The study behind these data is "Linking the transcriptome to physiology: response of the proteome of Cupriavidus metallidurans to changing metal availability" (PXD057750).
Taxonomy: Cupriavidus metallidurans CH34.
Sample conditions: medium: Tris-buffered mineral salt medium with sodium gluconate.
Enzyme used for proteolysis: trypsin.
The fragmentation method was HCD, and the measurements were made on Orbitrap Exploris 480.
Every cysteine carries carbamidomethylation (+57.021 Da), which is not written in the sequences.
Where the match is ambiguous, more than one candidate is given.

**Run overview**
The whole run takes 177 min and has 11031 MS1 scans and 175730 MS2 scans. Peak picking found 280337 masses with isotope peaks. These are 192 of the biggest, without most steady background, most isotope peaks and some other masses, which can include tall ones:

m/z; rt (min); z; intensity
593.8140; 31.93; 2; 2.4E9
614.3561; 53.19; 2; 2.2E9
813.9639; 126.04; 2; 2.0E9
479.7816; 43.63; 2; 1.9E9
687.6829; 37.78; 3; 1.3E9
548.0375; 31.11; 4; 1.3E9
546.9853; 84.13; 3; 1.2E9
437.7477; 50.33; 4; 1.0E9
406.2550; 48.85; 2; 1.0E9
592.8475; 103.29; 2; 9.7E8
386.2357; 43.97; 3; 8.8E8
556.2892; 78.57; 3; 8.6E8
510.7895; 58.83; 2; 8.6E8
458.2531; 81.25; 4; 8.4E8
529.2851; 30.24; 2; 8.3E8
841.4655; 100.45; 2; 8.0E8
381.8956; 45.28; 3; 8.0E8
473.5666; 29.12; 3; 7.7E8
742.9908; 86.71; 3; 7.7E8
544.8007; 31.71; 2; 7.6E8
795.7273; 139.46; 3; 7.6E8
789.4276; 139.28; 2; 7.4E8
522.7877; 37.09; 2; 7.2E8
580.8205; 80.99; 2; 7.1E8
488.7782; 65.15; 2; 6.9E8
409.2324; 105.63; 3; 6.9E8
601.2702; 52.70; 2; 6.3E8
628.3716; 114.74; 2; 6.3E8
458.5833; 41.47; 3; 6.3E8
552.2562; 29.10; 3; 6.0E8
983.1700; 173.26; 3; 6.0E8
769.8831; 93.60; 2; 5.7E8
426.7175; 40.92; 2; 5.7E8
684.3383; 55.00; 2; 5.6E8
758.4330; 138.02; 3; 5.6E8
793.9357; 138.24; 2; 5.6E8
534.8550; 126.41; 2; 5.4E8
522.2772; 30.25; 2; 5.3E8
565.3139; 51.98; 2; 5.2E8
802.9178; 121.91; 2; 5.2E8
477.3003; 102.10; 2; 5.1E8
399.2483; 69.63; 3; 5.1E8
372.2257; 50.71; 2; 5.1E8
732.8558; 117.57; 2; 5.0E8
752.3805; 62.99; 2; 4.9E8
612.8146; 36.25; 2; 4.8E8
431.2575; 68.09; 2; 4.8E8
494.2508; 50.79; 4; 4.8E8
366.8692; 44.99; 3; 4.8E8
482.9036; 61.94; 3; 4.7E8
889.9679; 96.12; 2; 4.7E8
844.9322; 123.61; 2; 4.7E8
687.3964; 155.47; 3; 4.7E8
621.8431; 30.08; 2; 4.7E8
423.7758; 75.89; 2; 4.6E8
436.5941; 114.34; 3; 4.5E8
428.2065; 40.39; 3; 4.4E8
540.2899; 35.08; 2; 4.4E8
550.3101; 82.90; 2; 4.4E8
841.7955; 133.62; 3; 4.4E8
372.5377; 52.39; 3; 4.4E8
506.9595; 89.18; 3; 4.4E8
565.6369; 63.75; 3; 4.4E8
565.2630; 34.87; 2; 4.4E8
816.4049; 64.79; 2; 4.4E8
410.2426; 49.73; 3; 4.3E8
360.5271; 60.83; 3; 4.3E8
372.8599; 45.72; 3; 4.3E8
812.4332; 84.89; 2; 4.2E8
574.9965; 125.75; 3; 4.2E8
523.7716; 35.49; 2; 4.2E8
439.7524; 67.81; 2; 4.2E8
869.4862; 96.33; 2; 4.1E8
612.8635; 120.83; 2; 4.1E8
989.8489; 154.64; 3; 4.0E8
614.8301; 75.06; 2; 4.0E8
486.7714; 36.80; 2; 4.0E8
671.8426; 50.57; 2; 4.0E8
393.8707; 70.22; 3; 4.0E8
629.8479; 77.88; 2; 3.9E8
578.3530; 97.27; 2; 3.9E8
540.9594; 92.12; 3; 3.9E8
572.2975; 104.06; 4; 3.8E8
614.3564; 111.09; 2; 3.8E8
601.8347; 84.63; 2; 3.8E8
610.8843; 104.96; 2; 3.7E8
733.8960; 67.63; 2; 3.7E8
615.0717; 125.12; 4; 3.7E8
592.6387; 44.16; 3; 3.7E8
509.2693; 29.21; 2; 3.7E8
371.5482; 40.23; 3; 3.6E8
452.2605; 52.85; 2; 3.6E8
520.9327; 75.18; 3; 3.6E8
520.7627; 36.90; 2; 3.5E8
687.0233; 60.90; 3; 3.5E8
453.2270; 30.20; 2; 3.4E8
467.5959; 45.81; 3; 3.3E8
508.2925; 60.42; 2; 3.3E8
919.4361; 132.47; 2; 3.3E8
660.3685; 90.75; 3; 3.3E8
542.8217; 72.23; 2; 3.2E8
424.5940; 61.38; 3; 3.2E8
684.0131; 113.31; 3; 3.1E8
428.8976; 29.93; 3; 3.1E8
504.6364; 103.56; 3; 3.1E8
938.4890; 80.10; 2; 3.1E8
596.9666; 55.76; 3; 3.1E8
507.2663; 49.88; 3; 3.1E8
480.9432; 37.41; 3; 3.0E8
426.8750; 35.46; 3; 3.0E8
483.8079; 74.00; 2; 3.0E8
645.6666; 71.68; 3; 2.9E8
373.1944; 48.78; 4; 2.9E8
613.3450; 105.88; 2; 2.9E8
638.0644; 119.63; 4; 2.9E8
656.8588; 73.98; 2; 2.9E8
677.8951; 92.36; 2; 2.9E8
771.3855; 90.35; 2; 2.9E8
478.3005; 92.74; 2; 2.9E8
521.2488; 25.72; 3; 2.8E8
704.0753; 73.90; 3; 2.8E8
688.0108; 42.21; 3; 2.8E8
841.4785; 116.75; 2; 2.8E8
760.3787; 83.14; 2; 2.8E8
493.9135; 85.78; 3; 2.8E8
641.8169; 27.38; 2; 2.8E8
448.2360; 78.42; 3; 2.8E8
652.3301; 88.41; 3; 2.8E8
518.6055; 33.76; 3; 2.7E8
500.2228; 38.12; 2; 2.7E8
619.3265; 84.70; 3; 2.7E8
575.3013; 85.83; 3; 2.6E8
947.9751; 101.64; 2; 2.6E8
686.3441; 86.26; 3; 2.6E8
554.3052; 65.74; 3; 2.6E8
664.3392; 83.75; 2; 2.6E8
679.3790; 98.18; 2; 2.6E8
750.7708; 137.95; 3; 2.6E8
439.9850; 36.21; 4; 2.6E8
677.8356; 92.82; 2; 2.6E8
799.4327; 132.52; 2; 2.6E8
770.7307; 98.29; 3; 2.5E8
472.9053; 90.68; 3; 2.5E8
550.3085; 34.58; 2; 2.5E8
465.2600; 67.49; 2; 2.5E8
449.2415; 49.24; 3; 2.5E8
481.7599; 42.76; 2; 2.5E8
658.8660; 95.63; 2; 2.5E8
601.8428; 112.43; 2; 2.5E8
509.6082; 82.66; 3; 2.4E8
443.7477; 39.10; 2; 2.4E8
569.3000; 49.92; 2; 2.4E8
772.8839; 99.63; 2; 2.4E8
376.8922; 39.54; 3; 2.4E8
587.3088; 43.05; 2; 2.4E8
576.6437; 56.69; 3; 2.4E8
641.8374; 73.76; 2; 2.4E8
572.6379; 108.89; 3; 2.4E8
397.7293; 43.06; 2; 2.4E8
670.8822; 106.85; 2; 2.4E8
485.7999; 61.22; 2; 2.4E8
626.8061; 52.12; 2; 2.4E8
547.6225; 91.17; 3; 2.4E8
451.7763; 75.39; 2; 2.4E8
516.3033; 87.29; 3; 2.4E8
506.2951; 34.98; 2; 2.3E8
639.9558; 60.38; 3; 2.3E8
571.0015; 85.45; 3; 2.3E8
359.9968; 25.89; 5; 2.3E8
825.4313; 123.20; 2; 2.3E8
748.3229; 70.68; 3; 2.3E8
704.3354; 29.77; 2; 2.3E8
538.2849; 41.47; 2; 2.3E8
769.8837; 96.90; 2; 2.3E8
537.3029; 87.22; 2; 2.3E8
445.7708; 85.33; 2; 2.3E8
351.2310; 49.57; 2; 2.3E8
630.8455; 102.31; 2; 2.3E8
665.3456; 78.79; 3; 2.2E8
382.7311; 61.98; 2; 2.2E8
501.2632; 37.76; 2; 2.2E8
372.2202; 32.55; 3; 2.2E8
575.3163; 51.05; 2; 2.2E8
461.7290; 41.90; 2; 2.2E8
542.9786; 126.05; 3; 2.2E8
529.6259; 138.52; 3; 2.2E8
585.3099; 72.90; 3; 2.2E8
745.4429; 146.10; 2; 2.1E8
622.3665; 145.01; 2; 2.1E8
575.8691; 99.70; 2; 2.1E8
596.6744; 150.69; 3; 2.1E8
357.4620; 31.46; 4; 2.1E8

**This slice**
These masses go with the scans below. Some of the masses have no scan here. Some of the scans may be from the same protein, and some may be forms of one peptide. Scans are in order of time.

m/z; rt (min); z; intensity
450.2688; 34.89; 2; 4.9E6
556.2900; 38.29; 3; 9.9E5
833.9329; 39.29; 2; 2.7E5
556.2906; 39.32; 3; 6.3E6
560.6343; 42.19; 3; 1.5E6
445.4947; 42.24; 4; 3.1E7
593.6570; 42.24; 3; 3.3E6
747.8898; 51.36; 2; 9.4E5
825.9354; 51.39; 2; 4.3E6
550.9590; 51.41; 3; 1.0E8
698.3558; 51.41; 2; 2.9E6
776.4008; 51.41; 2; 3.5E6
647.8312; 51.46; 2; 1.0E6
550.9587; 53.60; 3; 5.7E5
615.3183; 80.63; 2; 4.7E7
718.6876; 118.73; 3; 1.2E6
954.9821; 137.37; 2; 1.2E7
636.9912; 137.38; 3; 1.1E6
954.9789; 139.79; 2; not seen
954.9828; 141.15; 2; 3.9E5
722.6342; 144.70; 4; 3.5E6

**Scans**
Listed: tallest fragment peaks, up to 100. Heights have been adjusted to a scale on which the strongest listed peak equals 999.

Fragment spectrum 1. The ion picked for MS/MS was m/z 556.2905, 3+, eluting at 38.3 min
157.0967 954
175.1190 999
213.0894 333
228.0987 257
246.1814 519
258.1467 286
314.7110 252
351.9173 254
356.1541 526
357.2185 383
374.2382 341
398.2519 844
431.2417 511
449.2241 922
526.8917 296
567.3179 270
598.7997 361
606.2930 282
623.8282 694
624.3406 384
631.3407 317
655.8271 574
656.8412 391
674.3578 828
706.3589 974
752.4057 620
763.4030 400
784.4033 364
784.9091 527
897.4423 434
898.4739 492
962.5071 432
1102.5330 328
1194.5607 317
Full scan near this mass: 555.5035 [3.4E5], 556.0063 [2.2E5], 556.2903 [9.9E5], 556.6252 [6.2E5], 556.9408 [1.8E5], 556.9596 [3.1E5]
ID: VGVTGGPHAQIM(ox)EQVK (confidence 99%)
Source protein: DL-methionine transporter subunit periplasmic-binding component of ABC superfamily (metQ, Q1LQF4)
Fragment assignments: 246.1814: y2 | 374.2382: y3 | 763.4030: y6 | 962.5071: y8 | 598.7997: y10++ | 655.8271: y12++ | 706.3589: y13++ | 784.4033: y15++ | 157.0967: b2 | 357.2185: b4 | 623.8282: y12-CH4SO++ | 674.3578: y13-CH4SO++ | 752.4057: y15-CH4SO++ | 258.1467: int(GVT) | 784.9091: y15++ isotope

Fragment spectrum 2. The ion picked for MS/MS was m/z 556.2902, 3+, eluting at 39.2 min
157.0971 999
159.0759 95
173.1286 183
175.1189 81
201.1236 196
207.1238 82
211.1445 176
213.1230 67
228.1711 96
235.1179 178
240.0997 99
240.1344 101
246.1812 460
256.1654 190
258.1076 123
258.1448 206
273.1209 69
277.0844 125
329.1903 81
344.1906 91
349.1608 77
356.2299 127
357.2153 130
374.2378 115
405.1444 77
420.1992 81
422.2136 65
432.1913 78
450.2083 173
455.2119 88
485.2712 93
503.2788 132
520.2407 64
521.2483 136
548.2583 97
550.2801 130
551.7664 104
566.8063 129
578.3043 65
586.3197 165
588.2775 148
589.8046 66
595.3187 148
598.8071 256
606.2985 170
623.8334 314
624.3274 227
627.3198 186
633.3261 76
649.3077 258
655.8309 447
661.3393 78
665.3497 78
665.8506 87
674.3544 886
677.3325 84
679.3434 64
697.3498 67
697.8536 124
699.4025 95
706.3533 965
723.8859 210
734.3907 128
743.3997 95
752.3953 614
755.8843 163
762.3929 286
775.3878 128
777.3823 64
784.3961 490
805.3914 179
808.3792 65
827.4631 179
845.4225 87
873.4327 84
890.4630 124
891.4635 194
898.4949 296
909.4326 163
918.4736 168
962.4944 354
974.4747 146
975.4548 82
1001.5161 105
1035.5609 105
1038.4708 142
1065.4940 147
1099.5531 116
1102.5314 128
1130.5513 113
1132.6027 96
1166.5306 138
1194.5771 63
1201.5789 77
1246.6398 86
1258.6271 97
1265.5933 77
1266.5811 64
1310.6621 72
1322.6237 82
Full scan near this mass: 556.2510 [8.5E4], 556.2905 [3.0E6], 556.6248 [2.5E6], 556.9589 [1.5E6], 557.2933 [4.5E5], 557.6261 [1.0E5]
The same precursor as scan 1. Shared peaks include that scan's b4, y2, y3, y8, y10++, y12++, y13++ and y15++.
ID: VGVTGGPHAQIM(ox)EQVK (confidence 99%)
Source protein: DL-methionine transporter subunit periplasmic-binding component of ABC superfamily (metQ, Q1LQF4)
Fragment assignments: 246.1812: y2 | 374.2378: y3 | 503.2788: y4 | 891.4635: y7 | 962.4944: y8 | 1099.5531: y9 | 550.2801: y9++ | 598.8071: y10++ | 627.3198: y11++ | 1310.6621: y12 | 655.8309: y12++ | 706.3533: y13++ | 755.8843: y14++ | 784.3961: y15++ | 157.0971: b2 | 256.1654: b3 | 357.2153: b4 | 356.2299: y3-H2O | 485.2712: y4-H2O | 586.3197: y5-CH4SO | 699.4025: y6-CH4SO | 827.4631: y7-CH4SO | 898.4949: y8-CH4SO | 1035.5609: y9-CH4SO | 1132.6027: y10-CH4SO | 566.8063: y10-CH4SO++ | 589.8046: y10-H2O++ | 595.3187: y11-CH4SO++ | 623.8334: y12-CH4SO++ | 674.3544: y13-CH4SO++ | 697.3498: y13-H2O++ | 723.8859: y14-CH4SO++ | 752.3953: y15-CH4SO++ | 775.3878: y15-H2O++ | 228.1711: a3 | 240.1344: int(GVT-H2O) | 258.1448: int(GVT) | 349.1608: int(GGPH) | 405.1444: int(M(ox)EQ)

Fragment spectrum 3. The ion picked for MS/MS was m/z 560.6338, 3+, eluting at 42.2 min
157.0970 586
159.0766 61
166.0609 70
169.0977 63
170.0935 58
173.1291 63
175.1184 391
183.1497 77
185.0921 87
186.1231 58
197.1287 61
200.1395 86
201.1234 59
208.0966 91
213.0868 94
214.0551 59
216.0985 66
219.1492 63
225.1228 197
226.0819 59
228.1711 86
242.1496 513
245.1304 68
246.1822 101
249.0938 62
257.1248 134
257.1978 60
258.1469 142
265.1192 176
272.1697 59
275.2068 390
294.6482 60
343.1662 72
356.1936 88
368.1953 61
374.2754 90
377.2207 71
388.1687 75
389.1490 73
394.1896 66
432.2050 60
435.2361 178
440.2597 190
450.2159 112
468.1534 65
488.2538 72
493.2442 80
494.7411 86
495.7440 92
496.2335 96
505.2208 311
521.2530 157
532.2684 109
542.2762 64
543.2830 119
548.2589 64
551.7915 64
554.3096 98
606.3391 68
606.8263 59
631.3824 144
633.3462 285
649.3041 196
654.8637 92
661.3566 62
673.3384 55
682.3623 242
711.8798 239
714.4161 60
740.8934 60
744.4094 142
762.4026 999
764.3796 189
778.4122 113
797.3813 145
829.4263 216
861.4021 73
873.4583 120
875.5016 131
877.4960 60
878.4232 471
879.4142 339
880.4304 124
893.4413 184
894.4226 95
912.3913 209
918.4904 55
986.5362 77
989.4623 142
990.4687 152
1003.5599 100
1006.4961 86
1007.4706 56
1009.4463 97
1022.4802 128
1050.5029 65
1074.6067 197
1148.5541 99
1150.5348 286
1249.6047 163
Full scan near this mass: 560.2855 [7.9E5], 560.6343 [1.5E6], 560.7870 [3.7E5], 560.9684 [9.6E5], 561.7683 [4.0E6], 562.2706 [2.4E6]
ID: GVTGGPHAQIMEQVKK (confidence 99%)
Source protein: DL-methionine transporter subunit periplasmic-binding component of ABC superfamily (metQ, Q1LQF4)
Fragment assignments: 275.2068: y2 | 374.2754: y3 | 631.3824: y5 | 875.5016: y7 | 1003.5599: y8 | 1074.6067: y9 | 606.3391: y10++ | 654.8637: y11++ | 711.8798: y13++ | 762.4026: y14++ | 157.0970: b2 | 258.1469: b3 | 918.4904: b10 | 257.1978: y2-H2O | 744.4094: y6-H2O | 986.5362: y8-NH3 | 294.6482: b7-H2O++ | 394.1896: b9-H2O++ | 216.0985: int(TGG) | 389.1490: int(MEQ)

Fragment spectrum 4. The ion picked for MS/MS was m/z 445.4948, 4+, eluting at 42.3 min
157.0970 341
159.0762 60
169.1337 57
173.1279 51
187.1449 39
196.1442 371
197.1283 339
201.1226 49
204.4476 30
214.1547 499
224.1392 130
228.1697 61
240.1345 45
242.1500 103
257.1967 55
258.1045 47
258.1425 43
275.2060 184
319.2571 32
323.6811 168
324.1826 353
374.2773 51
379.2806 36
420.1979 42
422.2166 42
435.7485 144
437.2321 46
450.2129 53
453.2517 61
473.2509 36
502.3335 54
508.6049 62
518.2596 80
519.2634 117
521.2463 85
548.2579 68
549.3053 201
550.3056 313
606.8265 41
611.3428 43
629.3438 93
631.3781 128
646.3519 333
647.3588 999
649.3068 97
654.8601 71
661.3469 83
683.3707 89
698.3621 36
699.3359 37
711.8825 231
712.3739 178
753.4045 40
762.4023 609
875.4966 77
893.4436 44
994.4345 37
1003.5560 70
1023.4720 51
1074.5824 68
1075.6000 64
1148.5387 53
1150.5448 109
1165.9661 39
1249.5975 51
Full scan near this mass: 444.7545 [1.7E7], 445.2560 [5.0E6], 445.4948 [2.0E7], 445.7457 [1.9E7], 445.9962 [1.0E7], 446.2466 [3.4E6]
Against scan 3, the neutral mass is about 99.07 Da heavier. The peaks in common include that scan's y3, y5, y7, y8, y9, y11++, y13++ and y14++.
ID: VGVTGGPHAQIMEQVKK (confidence 99%)
Source protein: DL-methionine transporter subunit periplasmic-binding component of ABC superfamily (metQ, Q1LQF4)
Fragment assignments: 275.2060: y2 | 374.2773: y3 | 502.3335: y4 | 631.3781: y5 | 875.4966: y7 | 1003.5560: y8 | 1074.5824: y9 | 654.8601: y11++ | 683.3707: y12++ | 711.8825: y13++ | 762.4023: y14++ | 508.6049: y14+++ | 157.0970: b2 | 257.1967: y2-H2O | 646.3519: y11-NH3++ | 753.4045: y14-H2O++ | 453.2517: b6-H2O | 550.3056: b7-H2O | 228.1697: a3 | 240.1345: int(GVT-H2O) | 258.1425: int(GVT)

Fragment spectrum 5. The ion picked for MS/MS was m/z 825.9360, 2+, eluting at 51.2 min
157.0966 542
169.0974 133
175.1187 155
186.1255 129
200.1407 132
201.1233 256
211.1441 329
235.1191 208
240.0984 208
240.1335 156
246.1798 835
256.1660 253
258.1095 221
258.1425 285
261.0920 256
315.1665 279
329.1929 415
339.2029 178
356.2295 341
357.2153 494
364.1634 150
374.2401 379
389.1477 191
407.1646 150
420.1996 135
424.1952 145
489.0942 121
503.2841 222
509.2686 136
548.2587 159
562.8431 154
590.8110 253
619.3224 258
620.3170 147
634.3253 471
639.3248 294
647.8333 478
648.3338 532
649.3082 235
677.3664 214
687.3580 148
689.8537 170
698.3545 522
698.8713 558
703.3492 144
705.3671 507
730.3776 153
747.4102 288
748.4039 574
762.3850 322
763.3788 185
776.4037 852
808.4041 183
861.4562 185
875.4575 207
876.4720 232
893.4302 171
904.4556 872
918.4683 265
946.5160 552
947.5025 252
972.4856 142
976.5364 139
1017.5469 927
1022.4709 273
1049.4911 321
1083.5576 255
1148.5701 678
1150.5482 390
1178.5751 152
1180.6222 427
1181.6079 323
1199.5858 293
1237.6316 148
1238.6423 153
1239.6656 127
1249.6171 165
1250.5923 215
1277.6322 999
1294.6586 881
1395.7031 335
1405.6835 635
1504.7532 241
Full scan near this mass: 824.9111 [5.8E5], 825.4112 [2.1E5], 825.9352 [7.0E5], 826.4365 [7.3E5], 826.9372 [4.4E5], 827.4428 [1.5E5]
Relative to scan 2, the neutral mass is about 15.99 Da lighter. The peaks in common include that scan's b2, b3, b4, y2, y3 and y4. Shifted by that mass, divided by the ion's charge: scan 2's y7 to 875.4575, y8 to 946.5160, y9 to 1083.5576, y10++ to 590.8110, y11++ to 619.3224.
ID: VGVTGGPHAQIMEQVK (confidence 99%)
Source protein: DL-methionine transporter subunit periplasmic-binding component of ABC superfamily (metQ, Q1LQF4)
Fragment assignments: 246.1798: y2 | 374.2401: y3 | 503.2841: y4 | 634.3253: y5 | 747.4102: y6 | 875.4575: y7 | 946.5160: y8 | 1083.5576: y9 | 1180.6222: y10 | 590.8110: y10++ | 1237.6316: y11 | 619.3224: y11++ | 1294.6586: y12 | 647.8333: y12++ | 1395.7031: y13 | 698.3545: y13++ | 157.0966: b2 | 256.1660: b3 | 357.2153: b4 | 705.3671: b8 | 776.4037: b9 | 904.4556: b10 | 1017.5469: b11 | 509.2686: b11++ | 1148.5701: b12 | 1277.6322: b13 | 639.3248: b13++ | 1405.6835: b14 | 703.3492: b14++ | 1504.7532: b15 | 356.2295: y3-H2O | 730.3776: y6-NH3 | 689.8537: y13-NH3++ | 339.2029: b4-H2O | 687.3580: b8-H2O | 876.4720: a10 | 201.1233: int(VT) | 235.1191: int(PH) | 240.0984: int(EQ-H2O) | 240.1335: int(GVT-H2O) | 258.1095: int(EQ) | 258.1425: int(GVT) | 261.0920: int(ME) | 315.1665: int(GVTG) | 389.1477: int(MEQ) | 648.3338: y12++ isotope | 1238.6423: y11 isotope

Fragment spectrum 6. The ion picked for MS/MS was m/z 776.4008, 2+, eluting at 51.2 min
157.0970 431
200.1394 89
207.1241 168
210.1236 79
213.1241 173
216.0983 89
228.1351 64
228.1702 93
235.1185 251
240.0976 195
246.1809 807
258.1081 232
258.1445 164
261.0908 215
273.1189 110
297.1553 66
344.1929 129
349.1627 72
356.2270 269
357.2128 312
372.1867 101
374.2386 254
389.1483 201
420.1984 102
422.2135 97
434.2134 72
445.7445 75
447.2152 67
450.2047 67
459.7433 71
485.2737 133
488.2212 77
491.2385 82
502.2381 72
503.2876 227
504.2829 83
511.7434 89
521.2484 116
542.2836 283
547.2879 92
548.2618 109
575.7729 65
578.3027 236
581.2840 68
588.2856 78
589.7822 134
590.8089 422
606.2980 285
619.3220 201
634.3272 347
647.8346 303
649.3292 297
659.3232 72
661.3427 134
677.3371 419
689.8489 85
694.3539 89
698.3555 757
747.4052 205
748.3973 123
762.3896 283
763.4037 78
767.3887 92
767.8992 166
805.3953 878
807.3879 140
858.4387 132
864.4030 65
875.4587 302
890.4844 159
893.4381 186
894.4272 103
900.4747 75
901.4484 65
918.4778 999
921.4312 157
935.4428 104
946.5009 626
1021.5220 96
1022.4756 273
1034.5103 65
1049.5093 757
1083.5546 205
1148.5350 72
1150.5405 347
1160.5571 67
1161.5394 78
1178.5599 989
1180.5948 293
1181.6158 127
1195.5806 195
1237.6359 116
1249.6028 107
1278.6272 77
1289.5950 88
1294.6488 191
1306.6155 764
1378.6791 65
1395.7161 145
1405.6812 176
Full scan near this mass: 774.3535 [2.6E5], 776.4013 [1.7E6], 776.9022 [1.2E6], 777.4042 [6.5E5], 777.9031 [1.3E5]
Compared with scan 5, the neutral mass is about 99.07 Da lighter. The two peak together, so the shorter may have broken off the longer in the ion source. Shared peaks include scan 5's y9, y10++, y11, y11++, y12, y12++, y13 and y13++. Moved by the same mass: scan 5's b3 to 157.0970 (b2 here), b4 to 258.1445 (b3 here), b8 to 606.2980 (b7 here), b9 to 677.3371 (b8 here), b10 to 805.3953 (b9 here).
ID: GVTGGPHAQIMEQVK (confidence 99%)
Source protein: DL-methionine transporter subunit periplasmic-binding component of ABC superfamily (metQ, Q1LQF4)
Fragment assignments: 246.1809: y2 | 374.2386: y3 | 503.2876: y4 | 634.3272: y5 | 747.4052: y6 | 875.4587: y7 | 946.5009: y8 | 1083.5546: y9 | 542.2836: y9++ | 590.8089: y10++ | 1237.6359: y11 | 619.3220: y11++ | 1294.6488: y12 | 647.8346: y12++ | 1395.7161: y13 | 698.3555: y13++ | 157.0970: b2 | 258.1445: b3 | 372.1867: b5 | 606.2980: b7 | 677.3371: b8 | 805.3953: b9 | 918.4778: b10 | 459.7433: b10++ | 1049.5093: b11 | 1178.5599: b12 | 589.7822: b12++ | 1306.6155: b13 | 1405.6812: b14 | 228.1702: y2-H2O | 356.2270: y3-H2O | 357.2128: y3-NH3 | 485.2737: y4-H2O | 858.4387: y7-NH3 | 1378.6791: y13-NH3 | 689.8489: y13-NH3++ | 297.1553: b4-H2O | 588.2856: b7-H2O | 659.3232: b8-H2O | 900.4747: b10-H2O | 901.4484: b10-NH3 | 1160.5571: b12-H2O | 1161.5394: b12-NH3 | 1289.5950: b13-NH3 | 344.1929: a5 | 578.3027: a7 | 890.4844: a10 | 1021.5220: a11 | 1278.6272: a13 | 767.3887: precursor-H2O++ | 200.1394: int(QV-CO) | 207.1241: int(PH-CO) | 216.0983: int(TGG) | 228.1351: int(QV) | 235.1185: int(PH) | 240.0976: int(EQ-H2O) | 258.1081: int(EQ) | 261.0908: int(ME) | 349.1627: int(GGPH) | 389.1483: int(MEQ) | 434.2134: int(PHAQ)

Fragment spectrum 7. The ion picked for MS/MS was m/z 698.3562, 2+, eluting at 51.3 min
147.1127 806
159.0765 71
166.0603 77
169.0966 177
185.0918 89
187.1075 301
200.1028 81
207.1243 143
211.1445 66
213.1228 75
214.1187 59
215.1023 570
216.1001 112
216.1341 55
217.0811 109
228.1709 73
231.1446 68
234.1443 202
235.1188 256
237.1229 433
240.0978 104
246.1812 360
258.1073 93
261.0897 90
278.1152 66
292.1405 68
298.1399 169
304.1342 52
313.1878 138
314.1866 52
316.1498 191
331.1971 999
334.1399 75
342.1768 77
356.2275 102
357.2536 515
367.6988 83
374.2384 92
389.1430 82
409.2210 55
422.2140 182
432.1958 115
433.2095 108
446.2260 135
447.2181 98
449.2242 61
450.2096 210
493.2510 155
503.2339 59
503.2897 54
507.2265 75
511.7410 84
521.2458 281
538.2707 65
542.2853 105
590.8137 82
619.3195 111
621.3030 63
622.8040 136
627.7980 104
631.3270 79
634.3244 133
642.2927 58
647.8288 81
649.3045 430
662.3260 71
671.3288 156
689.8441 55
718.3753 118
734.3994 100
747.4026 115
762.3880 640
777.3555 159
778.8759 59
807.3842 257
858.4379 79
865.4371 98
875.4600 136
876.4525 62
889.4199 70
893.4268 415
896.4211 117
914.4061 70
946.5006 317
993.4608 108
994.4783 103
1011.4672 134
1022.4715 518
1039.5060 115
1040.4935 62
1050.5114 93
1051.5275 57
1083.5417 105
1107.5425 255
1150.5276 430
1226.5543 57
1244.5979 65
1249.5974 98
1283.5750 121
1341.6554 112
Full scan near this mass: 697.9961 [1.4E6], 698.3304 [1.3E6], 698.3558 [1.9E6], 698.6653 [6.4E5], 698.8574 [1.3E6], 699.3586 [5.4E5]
Against scan 6, this peptide measures about 156.09 Da lighter. The two peak together, so the shorter may have broken off the longer in the ion source. The peaks in common include scan 6's y5, y6, y7, y8, y9++, y10++, y11++ and y12++. Moved by the same mass: that scan's b5 to 216.1001 (b3 here), b7 to 450.2096 (b5 here), b8 to 521.2458 (b6 here), b9 to 649.3045 (b7 here), b10 to 762.3880 (b8 here).
ID: TGGPHAQIMEQVK (confidence 99%)
Source protein: DL-methionine transporter subunit periplasmic-binding component of ABC superfamily (metQ, Q1LQF4)
Fragment assignments: 147.1127: y1 | 246.1812: y2 | 374.2384: y3 | 503.2897: y4 | 634.3244: y5 | 747.4026: y6 | 875.4600: y7 | 946.5006: y8 | 542.2853: y9++ | 590.8137: y10++ | 619.3195: y11++ | 647.8288: y12++ | 159.0765: b2 | 216.1001: b3 | 450.2096: b5 | 521.2458: b6 | 649.3045: b7 | 762.3880: b8 | 893.4268: b9 | 447.2181: b9++ | 1022.4715: b10 | 511.7410: b10++ | 1150.5276: b11 | 1249.5974: b12 | 228.1709: y2-H2O | 356.2275: y3-H2O | 858.4379: y7-NH3 | 432.1958: b5-H2O | 503.2339: b6-H2O | 316.1498: b7-H2O++ | 422.2140: a5 | 493.2510: a6 | 865.4371: a9 | 994.4783: a10 | 689.8441: precursor-NH3++ | 200.1028: int(AQ) | 207.1243: int(PH-CO) | 235.1188: int(PH) | 240.0978: int(EQ-H2O) | 258.1073: int(EQ) | 261.0897: int(ME) | 292.1405: int(GPH) | 313.1878: int(AQI)

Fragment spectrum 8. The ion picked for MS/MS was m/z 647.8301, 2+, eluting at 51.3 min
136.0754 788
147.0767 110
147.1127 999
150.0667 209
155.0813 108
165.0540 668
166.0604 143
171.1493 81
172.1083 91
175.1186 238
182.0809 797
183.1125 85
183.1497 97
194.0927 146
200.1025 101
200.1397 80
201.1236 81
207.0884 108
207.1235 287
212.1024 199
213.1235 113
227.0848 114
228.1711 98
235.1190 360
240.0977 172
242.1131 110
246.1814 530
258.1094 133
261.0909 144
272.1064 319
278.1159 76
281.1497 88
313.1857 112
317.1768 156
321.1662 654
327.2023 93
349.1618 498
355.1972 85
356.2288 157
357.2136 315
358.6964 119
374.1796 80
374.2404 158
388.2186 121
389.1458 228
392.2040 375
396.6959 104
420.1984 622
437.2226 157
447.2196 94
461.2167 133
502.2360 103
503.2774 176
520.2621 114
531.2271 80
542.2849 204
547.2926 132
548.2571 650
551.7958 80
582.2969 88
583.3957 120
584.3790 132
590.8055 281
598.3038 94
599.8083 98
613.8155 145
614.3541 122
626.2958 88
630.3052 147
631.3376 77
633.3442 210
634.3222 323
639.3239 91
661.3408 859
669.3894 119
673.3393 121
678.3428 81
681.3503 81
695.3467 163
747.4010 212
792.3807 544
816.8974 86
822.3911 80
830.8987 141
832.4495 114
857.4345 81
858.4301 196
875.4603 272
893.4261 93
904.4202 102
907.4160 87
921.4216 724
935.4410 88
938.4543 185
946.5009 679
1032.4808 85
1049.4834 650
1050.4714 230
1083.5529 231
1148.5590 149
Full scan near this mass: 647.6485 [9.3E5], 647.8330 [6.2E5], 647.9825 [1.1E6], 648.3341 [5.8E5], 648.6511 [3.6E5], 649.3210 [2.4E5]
Compared with scan 7, this peptide measures about 101.05 Da lighter. The peaks in common include that scan's y3, y4, y5, y6, y7, y8, y9++ and y10++. Shifted by that mass: scan 7's b5 to 349.1618 (b4 here), b6 to 420.1984 (b5 here), b7 to 548.2571 (b6 here), b8 to 661.3408 (b7 here), b9 to 792.3807 (b8 here).
ID: GGPHAQIMEQVK (confidence 99%)
Source protein: DL-methionine transporter subunit periplasmic-binding component of ABC superfamily (metQ, Q1LQF4)
Fragment assignments: 147.1127: y1 | 246.1814: y2 | 374.2404: y3 | 503.2774: y4 | 634.3222: y5 | 747.4010: y6 | 875.4603: y7 | 946.5009: y8 | 1083.5529: y9 | 542.2849: y9++ | 590.8055: y10++ | 212.1024: b3 | 349.1618: b4 | 420.1984: b5 | 548.2571: b6 | 661.3408: b7 | 792.3807: b8 | 396.6959: b8++ | 921.4216: b9 | 461.2167: b9++ | 1049.4834: b10 | 1148.5590: b11 | 228.1711: y2-H2O | 356.2288: y3-H2O | 357.2136: y3-NH3 | 858.4301: y7-NH3 | 582.2969: y10-NH3++ | 194.0927: b3-H2O | 531.2271: b6-NH3 | 321.1662: a4 | 392.2040: a5 | 520.2621: a6 | 633.3442: a7 | 893.4261: a9 | 639.3239: precursor-NH3++ | 155.0813: int(GP) | 172.1083: int(AQ-CO) | 200.1025: int(AQ) | 207.1235: int(PH-CO) | 235.1190: int(PH) | 240.0977: int(EQ-H2O) | 258.1094: int(EQ) | 261.0909: int(ME) | 313.1857: int(AQI) | 389.1458: int(MEQ) | 502.2360: int(QIME) | 678.3428: int(PHAQIM)

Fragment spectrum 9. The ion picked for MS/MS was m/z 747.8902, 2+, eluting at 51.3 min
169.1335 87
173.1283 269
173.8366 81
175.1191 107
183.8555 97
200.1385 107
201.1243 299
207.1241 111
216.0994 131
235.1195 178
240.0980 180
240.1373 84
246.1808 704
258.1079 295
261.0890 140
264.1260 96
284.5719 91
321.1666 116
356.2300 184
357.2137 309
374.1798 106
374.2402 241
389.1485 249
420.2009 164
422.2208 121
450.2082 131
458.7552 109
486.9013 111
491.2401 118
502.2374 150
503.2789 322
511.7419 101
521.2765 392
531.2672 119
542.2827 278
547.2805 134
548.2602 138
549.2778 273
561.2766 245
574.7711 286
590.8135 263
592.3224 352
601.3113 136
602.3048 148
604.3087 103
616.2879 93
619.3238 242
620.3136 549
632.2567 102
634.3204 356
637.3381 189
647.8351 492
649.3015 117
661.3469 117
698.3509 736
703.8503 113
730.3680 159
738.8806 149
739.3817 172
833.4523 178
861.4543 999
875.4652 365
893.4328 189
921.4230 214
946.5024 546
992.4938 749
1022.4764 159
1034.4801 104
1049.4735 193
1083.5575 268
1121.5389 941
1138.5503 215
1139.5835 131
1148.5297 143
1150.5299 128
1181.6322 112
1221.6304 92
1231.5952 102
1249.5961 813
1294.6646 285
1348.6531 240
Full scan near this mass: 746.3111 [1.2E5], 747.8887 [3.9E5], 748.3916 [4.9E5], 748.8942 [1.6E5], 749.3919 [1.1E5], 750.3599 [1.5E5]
Compared with scan 6, the neutral mass is about 57.02 Da lighter. The peaks in common include scan 6's y8, y9, y9++, y10++, y11++, y12, y12++ and y13++. Shifted by that mass: that scan's b3 to 201.1243 (b2 here), b7 to 549.2778 (b6 here), b8 to 620.3136 (b7 here), b10 to 861.4543 (b9 here), b11 to 992.4938 (b10 here).
ID: VTGGPHAQIMEQVK (confidence 99%)
Source protein: DL-methionine transporter subunit periplasmic-binding component of ABC superfamily (metQ, Q1LQF4)
Fragment assignments: 246.1808: y2 | 374.2402: y3 | 503.2789: y4 | 634.3204: y5 | 875.4652: y7 | 946.5024: y8 | 1083.5575: y9 | 542.2827: y9++ | 590.8135: y10++ | 619.3238: y11++ | 1294.6646: y12 | 647.8351: y12++ | 698.3509: y13++ | 201.1243: b2 | 549.2778: b6 | 620.3136: b7 | 861.4543: b9 | 992.4938: b10 | 1121.5389: b11 | 561.2766: b11++ | 1249.5961: b12 | 1348.6531: b13 | 356.2300: y3-H2O | 357.2137: y3-NH3 | 240.1373: b3-H2O | 531.2672: b6-H2O | 602.3048: b7-H2O | 730.3680: b8-H2O | 422.2208: b9-H2O++ | 1231.5952: b12-H2O | 616.2879: b12-H2O++ | 173.1283: a2 | 592.3224: a7 | 738.8806: precursor-H2O++ | 739.3817: precursor-NH3++ | 207.1241: int(PH-CO) | 216.0994: int(TGG) | 235.1195: int(PH) | 240.0980: int(EQ-H2O) | 258.1079: int(EQ) | 261.0890: int(ME) | 389.1485: int(MEQ)

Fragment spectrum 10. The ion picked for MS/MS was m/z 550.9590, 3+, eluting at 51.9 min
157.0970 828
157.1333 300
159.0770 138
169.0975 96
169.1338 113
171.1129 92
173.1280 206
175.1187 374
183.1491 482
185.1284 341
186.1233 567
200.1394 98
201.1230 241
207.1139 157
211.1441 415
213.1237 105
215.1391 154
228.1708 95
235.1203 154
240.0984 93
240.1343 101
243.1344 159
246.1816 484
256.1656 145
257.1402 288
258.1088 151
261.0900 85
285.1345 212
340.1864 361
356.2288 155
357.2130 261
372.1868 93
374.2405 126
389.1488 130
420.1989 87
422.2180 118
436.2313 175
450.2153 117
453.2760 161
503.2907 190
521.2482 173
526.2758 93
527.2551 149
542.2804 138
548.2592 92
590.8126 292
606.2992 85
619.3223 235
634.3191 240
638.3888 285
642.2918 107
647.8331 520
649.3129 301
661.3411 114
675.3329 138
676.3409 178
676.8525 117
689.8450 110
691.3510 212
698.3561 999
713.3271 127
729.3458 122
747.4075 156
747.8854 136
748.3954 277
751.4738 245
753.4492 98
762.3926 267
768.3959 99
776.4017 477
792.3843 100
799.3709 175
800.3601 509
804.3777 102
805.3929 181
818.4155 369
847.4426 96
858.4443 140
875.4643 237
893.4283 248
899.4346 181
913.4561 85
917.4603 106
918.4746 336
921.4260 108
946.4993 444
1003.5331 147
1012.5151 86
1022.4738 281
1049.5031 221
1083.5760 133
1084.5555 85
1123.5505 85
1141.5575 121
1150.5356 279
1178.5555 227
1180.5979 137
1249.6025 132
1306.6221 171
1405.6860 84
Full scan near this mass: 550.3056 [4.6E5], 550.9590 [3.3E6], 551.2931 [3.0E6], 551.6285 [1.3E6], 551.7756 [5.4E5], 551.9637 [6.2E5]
The same neutral mass as scan 5, in a different charge state. The peaks in common include scan 5's y7, y8, y9, y10, y10++, y11++, y12++ and y13++.
ID: VGVTGGPHAQIMEQVK (confidence 99%)
Source protein: DL-methionine transporter subunit periplasmic-binding component of ABC superfamily (metQ, Q1LQF4)
Fragment assignments: 246.1816: y2 | 374.2405: y3 | 634.3191: y5 | 747.4075: y6 | 875.4643: y7 | 946.4993: y8 | 1083.5760: y9 | 542.2804: y9++ | 1180.5979: y10 | 590.8126: y10++ | 619.3223: y11++ | 647.8331: y12++ | 698.3561: y13++ | 747.8854: y14++ | 157.0970: b2 | 256.1656: b3 | 357.2130: b4 | 776.4017: b9 | 1405.6860: b14 | 356.2288: y3-H2O | 858.4443: y7-NH3 | 689.8450: y13-NH3++ | 228.1708: a3 | 389.1488: int(MEQ)

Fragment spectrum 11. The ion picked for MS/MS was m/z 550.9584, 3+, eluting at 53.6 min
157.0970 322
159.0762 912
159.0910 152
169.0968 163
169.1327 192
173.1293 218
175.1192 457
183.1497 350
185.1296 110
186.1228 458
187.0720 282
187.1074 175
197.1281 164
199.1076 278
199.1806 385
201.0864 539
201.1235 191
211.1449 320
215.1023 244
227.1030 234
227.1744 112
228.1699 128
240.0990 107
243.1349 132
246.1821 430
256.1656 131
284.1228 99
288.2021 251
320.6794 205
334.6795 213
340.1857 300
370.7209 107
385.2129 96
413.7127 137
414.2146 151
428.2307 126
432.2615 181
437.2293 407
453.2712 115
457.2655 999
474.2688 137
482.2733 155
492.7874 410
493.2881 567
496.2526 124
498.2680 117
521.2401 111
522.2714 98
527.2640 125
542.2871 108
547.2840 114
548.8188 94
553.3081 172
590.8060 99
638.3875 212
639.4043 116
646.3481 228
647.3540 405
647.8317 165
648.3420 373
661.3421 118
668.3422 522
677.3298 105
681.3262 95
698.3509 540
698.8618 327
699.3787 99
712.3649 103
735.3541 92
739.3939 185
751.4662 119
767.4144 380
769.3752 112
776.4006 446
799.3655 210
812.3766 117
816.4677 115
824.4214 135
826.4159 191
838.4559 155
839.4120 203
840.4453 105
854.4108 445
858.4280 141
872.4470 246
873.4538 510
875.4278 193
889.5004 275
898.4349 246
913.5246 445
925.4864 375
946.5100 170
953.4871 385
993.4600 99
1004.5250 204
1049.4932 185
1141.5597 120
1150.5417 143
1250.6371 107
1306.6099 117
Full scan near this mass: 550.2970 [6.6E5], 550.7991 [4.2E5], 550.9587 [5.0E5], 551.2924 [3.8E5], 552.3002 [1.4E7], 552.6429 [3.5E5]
The same precursor as scan 10, but 2 min later. The peaks in common include scan 10's b3, b9, y2, y8, y9++, y10++, y12++ and y13++.
ID: VGVTGGPHAQIMEQVK (confidence 90%)
Source protein: DL-methionine transporter subunit periplasmic-binding component of ABC superfamily (metQ, Q1LQF4)
Fragment assignments: 246.1821: y2 | 946.5100: y8 | 542.2871: y9++ | 590.8060: y10++ | 647.8317: y12++ | 698.3509: y13++ | 157.0970: b2 | 256.1656: b3 | 776.4006: b9 | 243.1349: y4-H2O++ | 858.4280: y7-NH3 | 228.1699: a3
Likely interfering peptide: DAPIRDWVK, charge 2, m/z 550.30; its peaks: 187.0720: b2 | 284.1228: b3 | 432.2615: y3 | 547.2840: y4 | 553.3081: b5 | 816.4677: y6 | 854.4108: b7 | 913.5246: y7 | 953.4871: b8

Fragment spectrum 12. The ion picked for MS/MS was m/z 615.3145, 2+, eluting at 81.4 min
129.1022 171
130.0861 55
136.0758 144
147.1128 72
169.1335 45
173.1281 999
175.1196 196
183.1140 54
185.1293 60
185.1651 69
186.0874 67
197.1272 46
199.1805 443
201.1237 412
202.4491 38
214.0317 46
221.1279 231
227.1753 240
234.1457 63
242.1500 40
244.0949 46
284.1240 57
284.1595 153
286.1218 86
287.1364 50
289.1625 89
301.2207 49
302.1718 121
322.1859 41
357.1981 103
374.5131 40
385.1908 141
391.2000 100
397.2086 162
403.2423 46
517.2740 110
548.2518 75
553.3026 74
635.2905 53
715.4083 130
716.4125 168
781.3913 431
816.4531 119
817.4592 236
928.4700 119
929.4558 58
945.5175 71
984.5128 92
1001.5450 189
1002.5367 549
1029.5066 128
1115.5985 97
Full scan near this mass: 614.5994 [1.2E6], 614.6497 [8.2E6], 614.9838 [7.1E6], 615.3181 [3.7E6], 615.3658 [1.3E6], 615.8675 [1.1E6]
ID: TVTFPMGVYSK (confidence 99%)
Source protein: DL-methionine transporter subunit periplasmic-binding component of ABC superfamily (metQ, Q1LQF4)
Fragment assignments: 147.1128: y1 | 234.1457: y2 | 397.2086: y3 | 553.3026: y5 | 781.3913: y7 | 391.2000: y7++ | 928.4700: y8 | 1029.5066: y9 | 201.1237: b2 | 302.1718: b3 | 129.1022: y1-H2O | 130.0861: y1-NH3 | 183.1140: b2-H2O | 284.1595: b3-H2O | 173.1281: a2 | 286.1218: int(PMG) | 385.1908: int(PMGV) | 548.2518: int(PMGVY) | 635.2905: int(PMGVYS) | 136.0758: Imm-Y

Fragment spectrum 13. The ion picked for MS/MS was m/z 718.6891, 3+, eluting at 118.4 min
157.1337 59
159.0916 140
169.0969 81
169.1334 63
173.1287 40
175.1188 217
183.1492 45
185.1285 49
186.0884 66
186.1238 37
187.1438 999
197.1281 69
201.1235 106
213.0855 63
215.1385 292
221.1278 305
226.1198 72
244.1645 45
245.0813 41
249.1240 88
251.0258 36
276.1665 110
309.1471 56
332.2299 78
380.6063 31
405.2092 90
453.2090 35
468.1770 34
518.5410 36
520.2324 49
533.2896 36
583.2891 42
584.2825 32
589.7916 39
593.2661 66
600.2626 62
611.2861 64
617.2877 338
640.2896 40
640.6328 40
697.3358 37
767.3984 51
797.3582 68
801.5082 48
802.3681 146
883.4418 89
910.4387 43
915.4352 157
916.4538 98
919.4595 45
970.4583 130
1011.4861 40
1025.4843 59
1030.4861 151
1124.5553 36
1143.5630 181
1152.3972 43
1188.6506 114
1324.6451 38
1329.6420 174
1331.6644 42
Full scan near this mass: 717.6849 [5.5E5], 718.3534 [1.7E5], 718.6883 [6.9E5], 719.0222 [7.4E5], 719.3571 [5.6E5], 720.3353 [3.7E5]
ID: TLTGDISHWIDLGQPDETR (confidence 99%)
Source protein: YaeQ family protein (Rmet_0813, Q1LQ77)
Fragment assignments: 175.1188: y1 | 276.1665: y2 | 405.2092: y3 | 520.2324: y4 | 617.2877: y5 | 309.1471: y5++ | 802.3681: y7 | 1030.4861: y9 | 1143.5630: y10 | 1329.6420: y11 | 970.4583: y17++ | 215.1385: b2 | 1011.4861: b9 | 600.2626: y5-NH3 | 197.1281: b2-H2O | 187.1438: a2 | 173.1287: int(IS-CO) | 186.0884: int(GQ) | 201.1235: int(IS) | 213.0855: int(PD) | 226.1198: int(QP) | 453.2090: int(DISH) | 159.0916: Imm-W

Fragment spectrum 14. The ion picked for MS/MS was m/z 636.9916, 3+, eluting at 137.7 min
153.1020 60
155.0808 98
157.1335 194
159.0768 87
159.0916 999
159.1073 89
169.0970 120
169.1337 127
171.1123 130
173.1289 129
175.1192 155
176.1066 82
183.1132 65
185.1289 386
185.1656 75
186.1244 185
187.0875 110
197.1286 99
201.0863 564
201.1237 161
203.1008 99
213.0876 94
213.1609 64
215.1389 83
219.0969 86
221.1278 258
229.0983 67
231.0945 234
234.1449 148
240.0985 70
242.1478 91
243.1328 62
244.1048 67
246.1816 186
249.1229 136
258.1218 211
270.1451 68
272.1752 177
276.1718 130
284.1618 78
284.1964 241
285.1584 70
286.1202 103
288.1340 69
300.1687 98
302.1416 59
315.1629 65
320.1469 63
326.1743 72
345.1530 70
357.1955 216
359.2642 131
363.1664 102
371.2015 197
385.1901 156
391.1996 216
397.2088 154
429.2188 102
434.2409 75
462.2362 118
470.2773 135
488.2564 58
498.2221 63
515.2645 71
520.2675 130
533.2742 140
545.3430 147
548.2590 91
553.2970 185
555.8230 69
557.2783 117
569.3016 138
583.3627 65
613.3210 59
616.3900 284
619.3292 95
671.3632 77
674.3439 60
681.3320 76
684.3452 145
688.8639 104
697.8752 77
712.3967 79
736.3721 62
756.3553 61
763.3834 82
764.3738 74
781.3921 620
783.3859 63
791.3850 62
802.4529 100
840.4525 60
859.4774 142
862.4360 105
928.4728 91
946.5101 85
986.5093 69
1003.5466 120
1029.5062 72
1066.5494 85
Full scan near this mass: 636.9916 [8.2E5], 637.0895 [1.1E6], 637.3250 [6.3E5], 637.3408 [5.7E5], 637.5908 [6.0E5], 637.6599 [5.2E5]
Against scan 12, the neutral mass is about 679.34 Da heavier. Shared peaks include scan 12's y2, y3, y5, y7++, y8 and y9.
ID: FTNVAFTVTFPMGVYSK (confidence 99%)
Source protein: DL-methionine transporter subunit periplasmic-binding component of ABC superfamily (metQ, Q1LQF4)
Fragment assignments: 234.1449: y2 | 397.2088: y3 | 553.2970: y5 | 684.3452: y6 | 391.1996: y7++ | 928.4728: y8 | 1029.5062: y9 | 515.2645: y9++ | 249.1229: b2 | 363.1664: b3 | 462.2362: b4 | 533.2742: b5 | 781.3921: b7 | 345.1530: b3-H2O | 763.3834: b7-H2O | 764.3738: b7-NH3 | 862.4360: b8-H2O | 221.1278: a2 | 434.2409: a4 | 285.1584: int(NVA) | 286.1202: int(PMG) | 385.1901: int(PMGV)

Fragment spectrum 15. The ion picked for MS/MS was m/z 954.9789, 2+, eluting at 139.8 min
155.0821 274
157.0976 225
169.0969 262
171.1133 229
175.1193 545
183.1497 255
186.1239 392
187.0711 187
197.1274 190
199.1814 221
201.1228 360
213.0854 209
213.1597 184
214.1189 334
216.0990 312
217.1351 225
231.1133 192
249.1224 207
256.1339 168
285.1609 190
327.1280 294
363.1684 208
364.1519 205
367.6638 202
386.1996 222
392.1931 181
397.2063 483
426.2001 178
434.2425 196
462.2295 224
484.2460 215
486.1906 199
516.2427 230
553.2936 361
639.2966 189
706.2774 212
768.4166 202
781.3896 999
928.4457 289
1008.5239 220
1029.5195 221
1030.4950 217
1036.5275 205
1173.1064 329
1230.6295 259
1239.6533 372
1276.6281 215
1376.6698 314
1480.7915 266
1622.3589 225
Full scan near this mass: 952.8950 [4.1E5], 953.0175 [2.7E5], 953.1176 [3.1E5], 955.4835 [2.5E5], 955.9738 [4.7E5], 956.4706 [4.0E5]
Same neutral mass as scan 14, in a different charge state, but 2 min later. Recurring here: that scan's b2, b3, b4, b7, y3, y5 and y9.
ID: FTNVAFTVTFPMGVYSK (confidence 99%)
Source protein: DL-methionine transporter subunit periplasmic-binding component of ABC superfamily (metQ, Q1LQF4)
Fragment assignments: 397.2063: y3 | 553.2936: y5 | 928.4457: y8 | 1029.5195: y9 | 1376.6698: y12 | 249.1224: b2 | 363.1684: b3 | 462.2295: b4 | 781.3896: b7 | 231.1133: b2-H2O | 516.2427: b5-NH3 | 386.1996: int(TNVA)

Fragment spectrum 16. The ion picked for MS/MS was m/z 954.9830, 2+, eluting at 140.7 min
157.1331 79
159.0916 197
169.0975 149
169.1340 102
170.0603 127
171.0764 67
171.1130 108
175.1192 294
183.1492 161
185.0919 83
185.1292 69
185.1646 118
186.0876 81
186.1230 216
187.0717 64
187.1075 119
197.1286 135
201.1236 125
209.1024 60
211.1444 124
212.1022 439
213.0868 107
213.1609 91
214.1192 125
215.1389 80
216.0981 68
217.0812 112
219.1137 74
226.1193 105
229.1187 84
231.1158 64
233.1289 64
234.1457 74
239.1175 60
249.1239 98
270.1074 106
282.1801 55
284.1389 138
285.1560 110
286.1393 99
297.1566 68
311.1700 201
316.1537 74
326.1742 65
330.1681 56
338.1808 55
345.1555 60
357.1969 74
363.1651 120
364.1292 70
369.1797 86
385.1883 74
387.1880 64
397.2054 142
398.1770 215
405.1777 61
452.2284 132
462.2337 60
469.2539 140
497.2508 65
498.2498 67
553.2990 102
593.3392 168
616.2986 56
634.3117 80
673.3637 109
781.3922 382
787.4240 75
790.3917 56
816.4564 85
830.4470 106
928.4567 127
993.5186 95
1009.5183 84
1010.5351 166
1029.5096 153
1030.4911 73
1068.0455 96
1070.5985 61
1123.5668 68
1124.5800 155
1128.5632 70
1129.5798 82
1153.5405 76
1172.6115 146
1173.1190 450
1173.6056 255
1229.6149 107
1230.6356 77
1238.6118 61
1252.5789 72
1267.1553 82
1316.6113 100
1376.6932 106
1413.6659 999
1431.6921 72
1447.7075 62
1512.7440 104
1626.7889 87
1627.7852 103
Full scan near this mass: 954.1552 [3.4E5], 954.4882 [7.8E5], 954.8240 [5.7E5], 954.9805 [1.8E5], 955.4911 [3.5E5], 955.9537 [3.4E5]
The same neutral mass as scan 14, in a different charge state, but 3 min later. Recurring here: that scan's b3, b4, b7, y2, y3, y5, y8 and y9.
ID: FTNVAFTVTFPMGVYSK (confidence 99%)
Source protein: DL-methionine transporter subunit periplasmic-binding component of ABC superfamily (metQ, Q1LQF4)
Fragment assignments: 234.1457: y2 | 397.2054: y3 | 553.2990: y5 | 928.4567: y8 | 1029.5096: y9 | 1229.6149: y11 | 1376.6932: y12 | 1447.7075: y13 | 249.1239: b2 | 363.1651: b3 | 462.2337: b4 | 781.3922: b7 | 1128.5632: b10 | 1413.6659: b13 | 1512.7440: b14 | 231.1158: b2-H2O | 345.1555: b3-H2O | 285.1560: int(NVA) | 385.1883: int(PMGV)

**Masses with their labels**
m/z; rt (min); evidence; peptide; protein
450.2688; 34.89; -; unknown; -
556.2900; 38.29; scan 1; VGVTGGPHAQIM(ox)EQVK; metQ
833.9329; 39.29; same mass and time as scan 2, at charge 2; VGVTGGPHAQIM(ox)EQVK; metQ
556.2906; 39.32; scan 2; VGVTGGPHAQIM(ox)EQVK; metQ
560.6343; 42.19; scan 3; GVTGGPHAQIMEQVKK; metQ
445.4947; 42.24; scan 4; VGVTGGPHAQIMEQVKK; metQ
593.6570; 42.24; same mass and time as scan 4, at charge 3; VGVTGGPHAQIMEQVKK; metQ
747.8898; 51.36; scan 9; VTGGPHAQIMEQVK; metQ
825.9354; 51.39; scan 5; VGVTGGPHAQIMEQVK; metQ
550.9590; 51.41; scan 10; VGVTGGPHAQIMEQVK; metQ
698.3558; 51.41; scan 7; TGGPHAQIMEQVK; metQ
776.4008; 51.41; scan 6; GVTGGPHAQIMEQVK; metQ
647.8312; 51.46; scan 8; GGPHAQIMEQVK; metQ
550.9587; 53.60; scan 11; VGVTGGPHAQIMEQVK; metQ
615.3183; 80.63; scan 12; TVTFPMGVYSK; metQ
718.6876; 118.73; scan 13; TLTGDISHWIDLGQPDETR; YaeQ family protein (Q1LQ77)
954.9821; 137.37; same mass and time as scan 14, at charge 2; FTNVAFTVTFPMGVYSK; metQ
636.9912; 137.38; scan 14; FTNVAFTVTFPMGVYSK; metQ
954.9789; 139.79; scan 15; FTNVAFTVTFPMGVYSK; metQ
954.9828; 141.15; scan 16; FTNVAFTVTFPMGVYSK; metQ
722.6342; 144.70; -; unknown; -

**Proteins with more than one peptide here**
- Scans 1, 2, 3, 4, 5, 6, 7, 8, 9, 10, 11, 12, 14, 15 and 16: 9 peptides of DL-methionine transporter subunit periplasmic-binding component of ABC superfamily (metQ, Q1LQF4). These scans cover residues 31-47 and 98-114 of its 264 residues.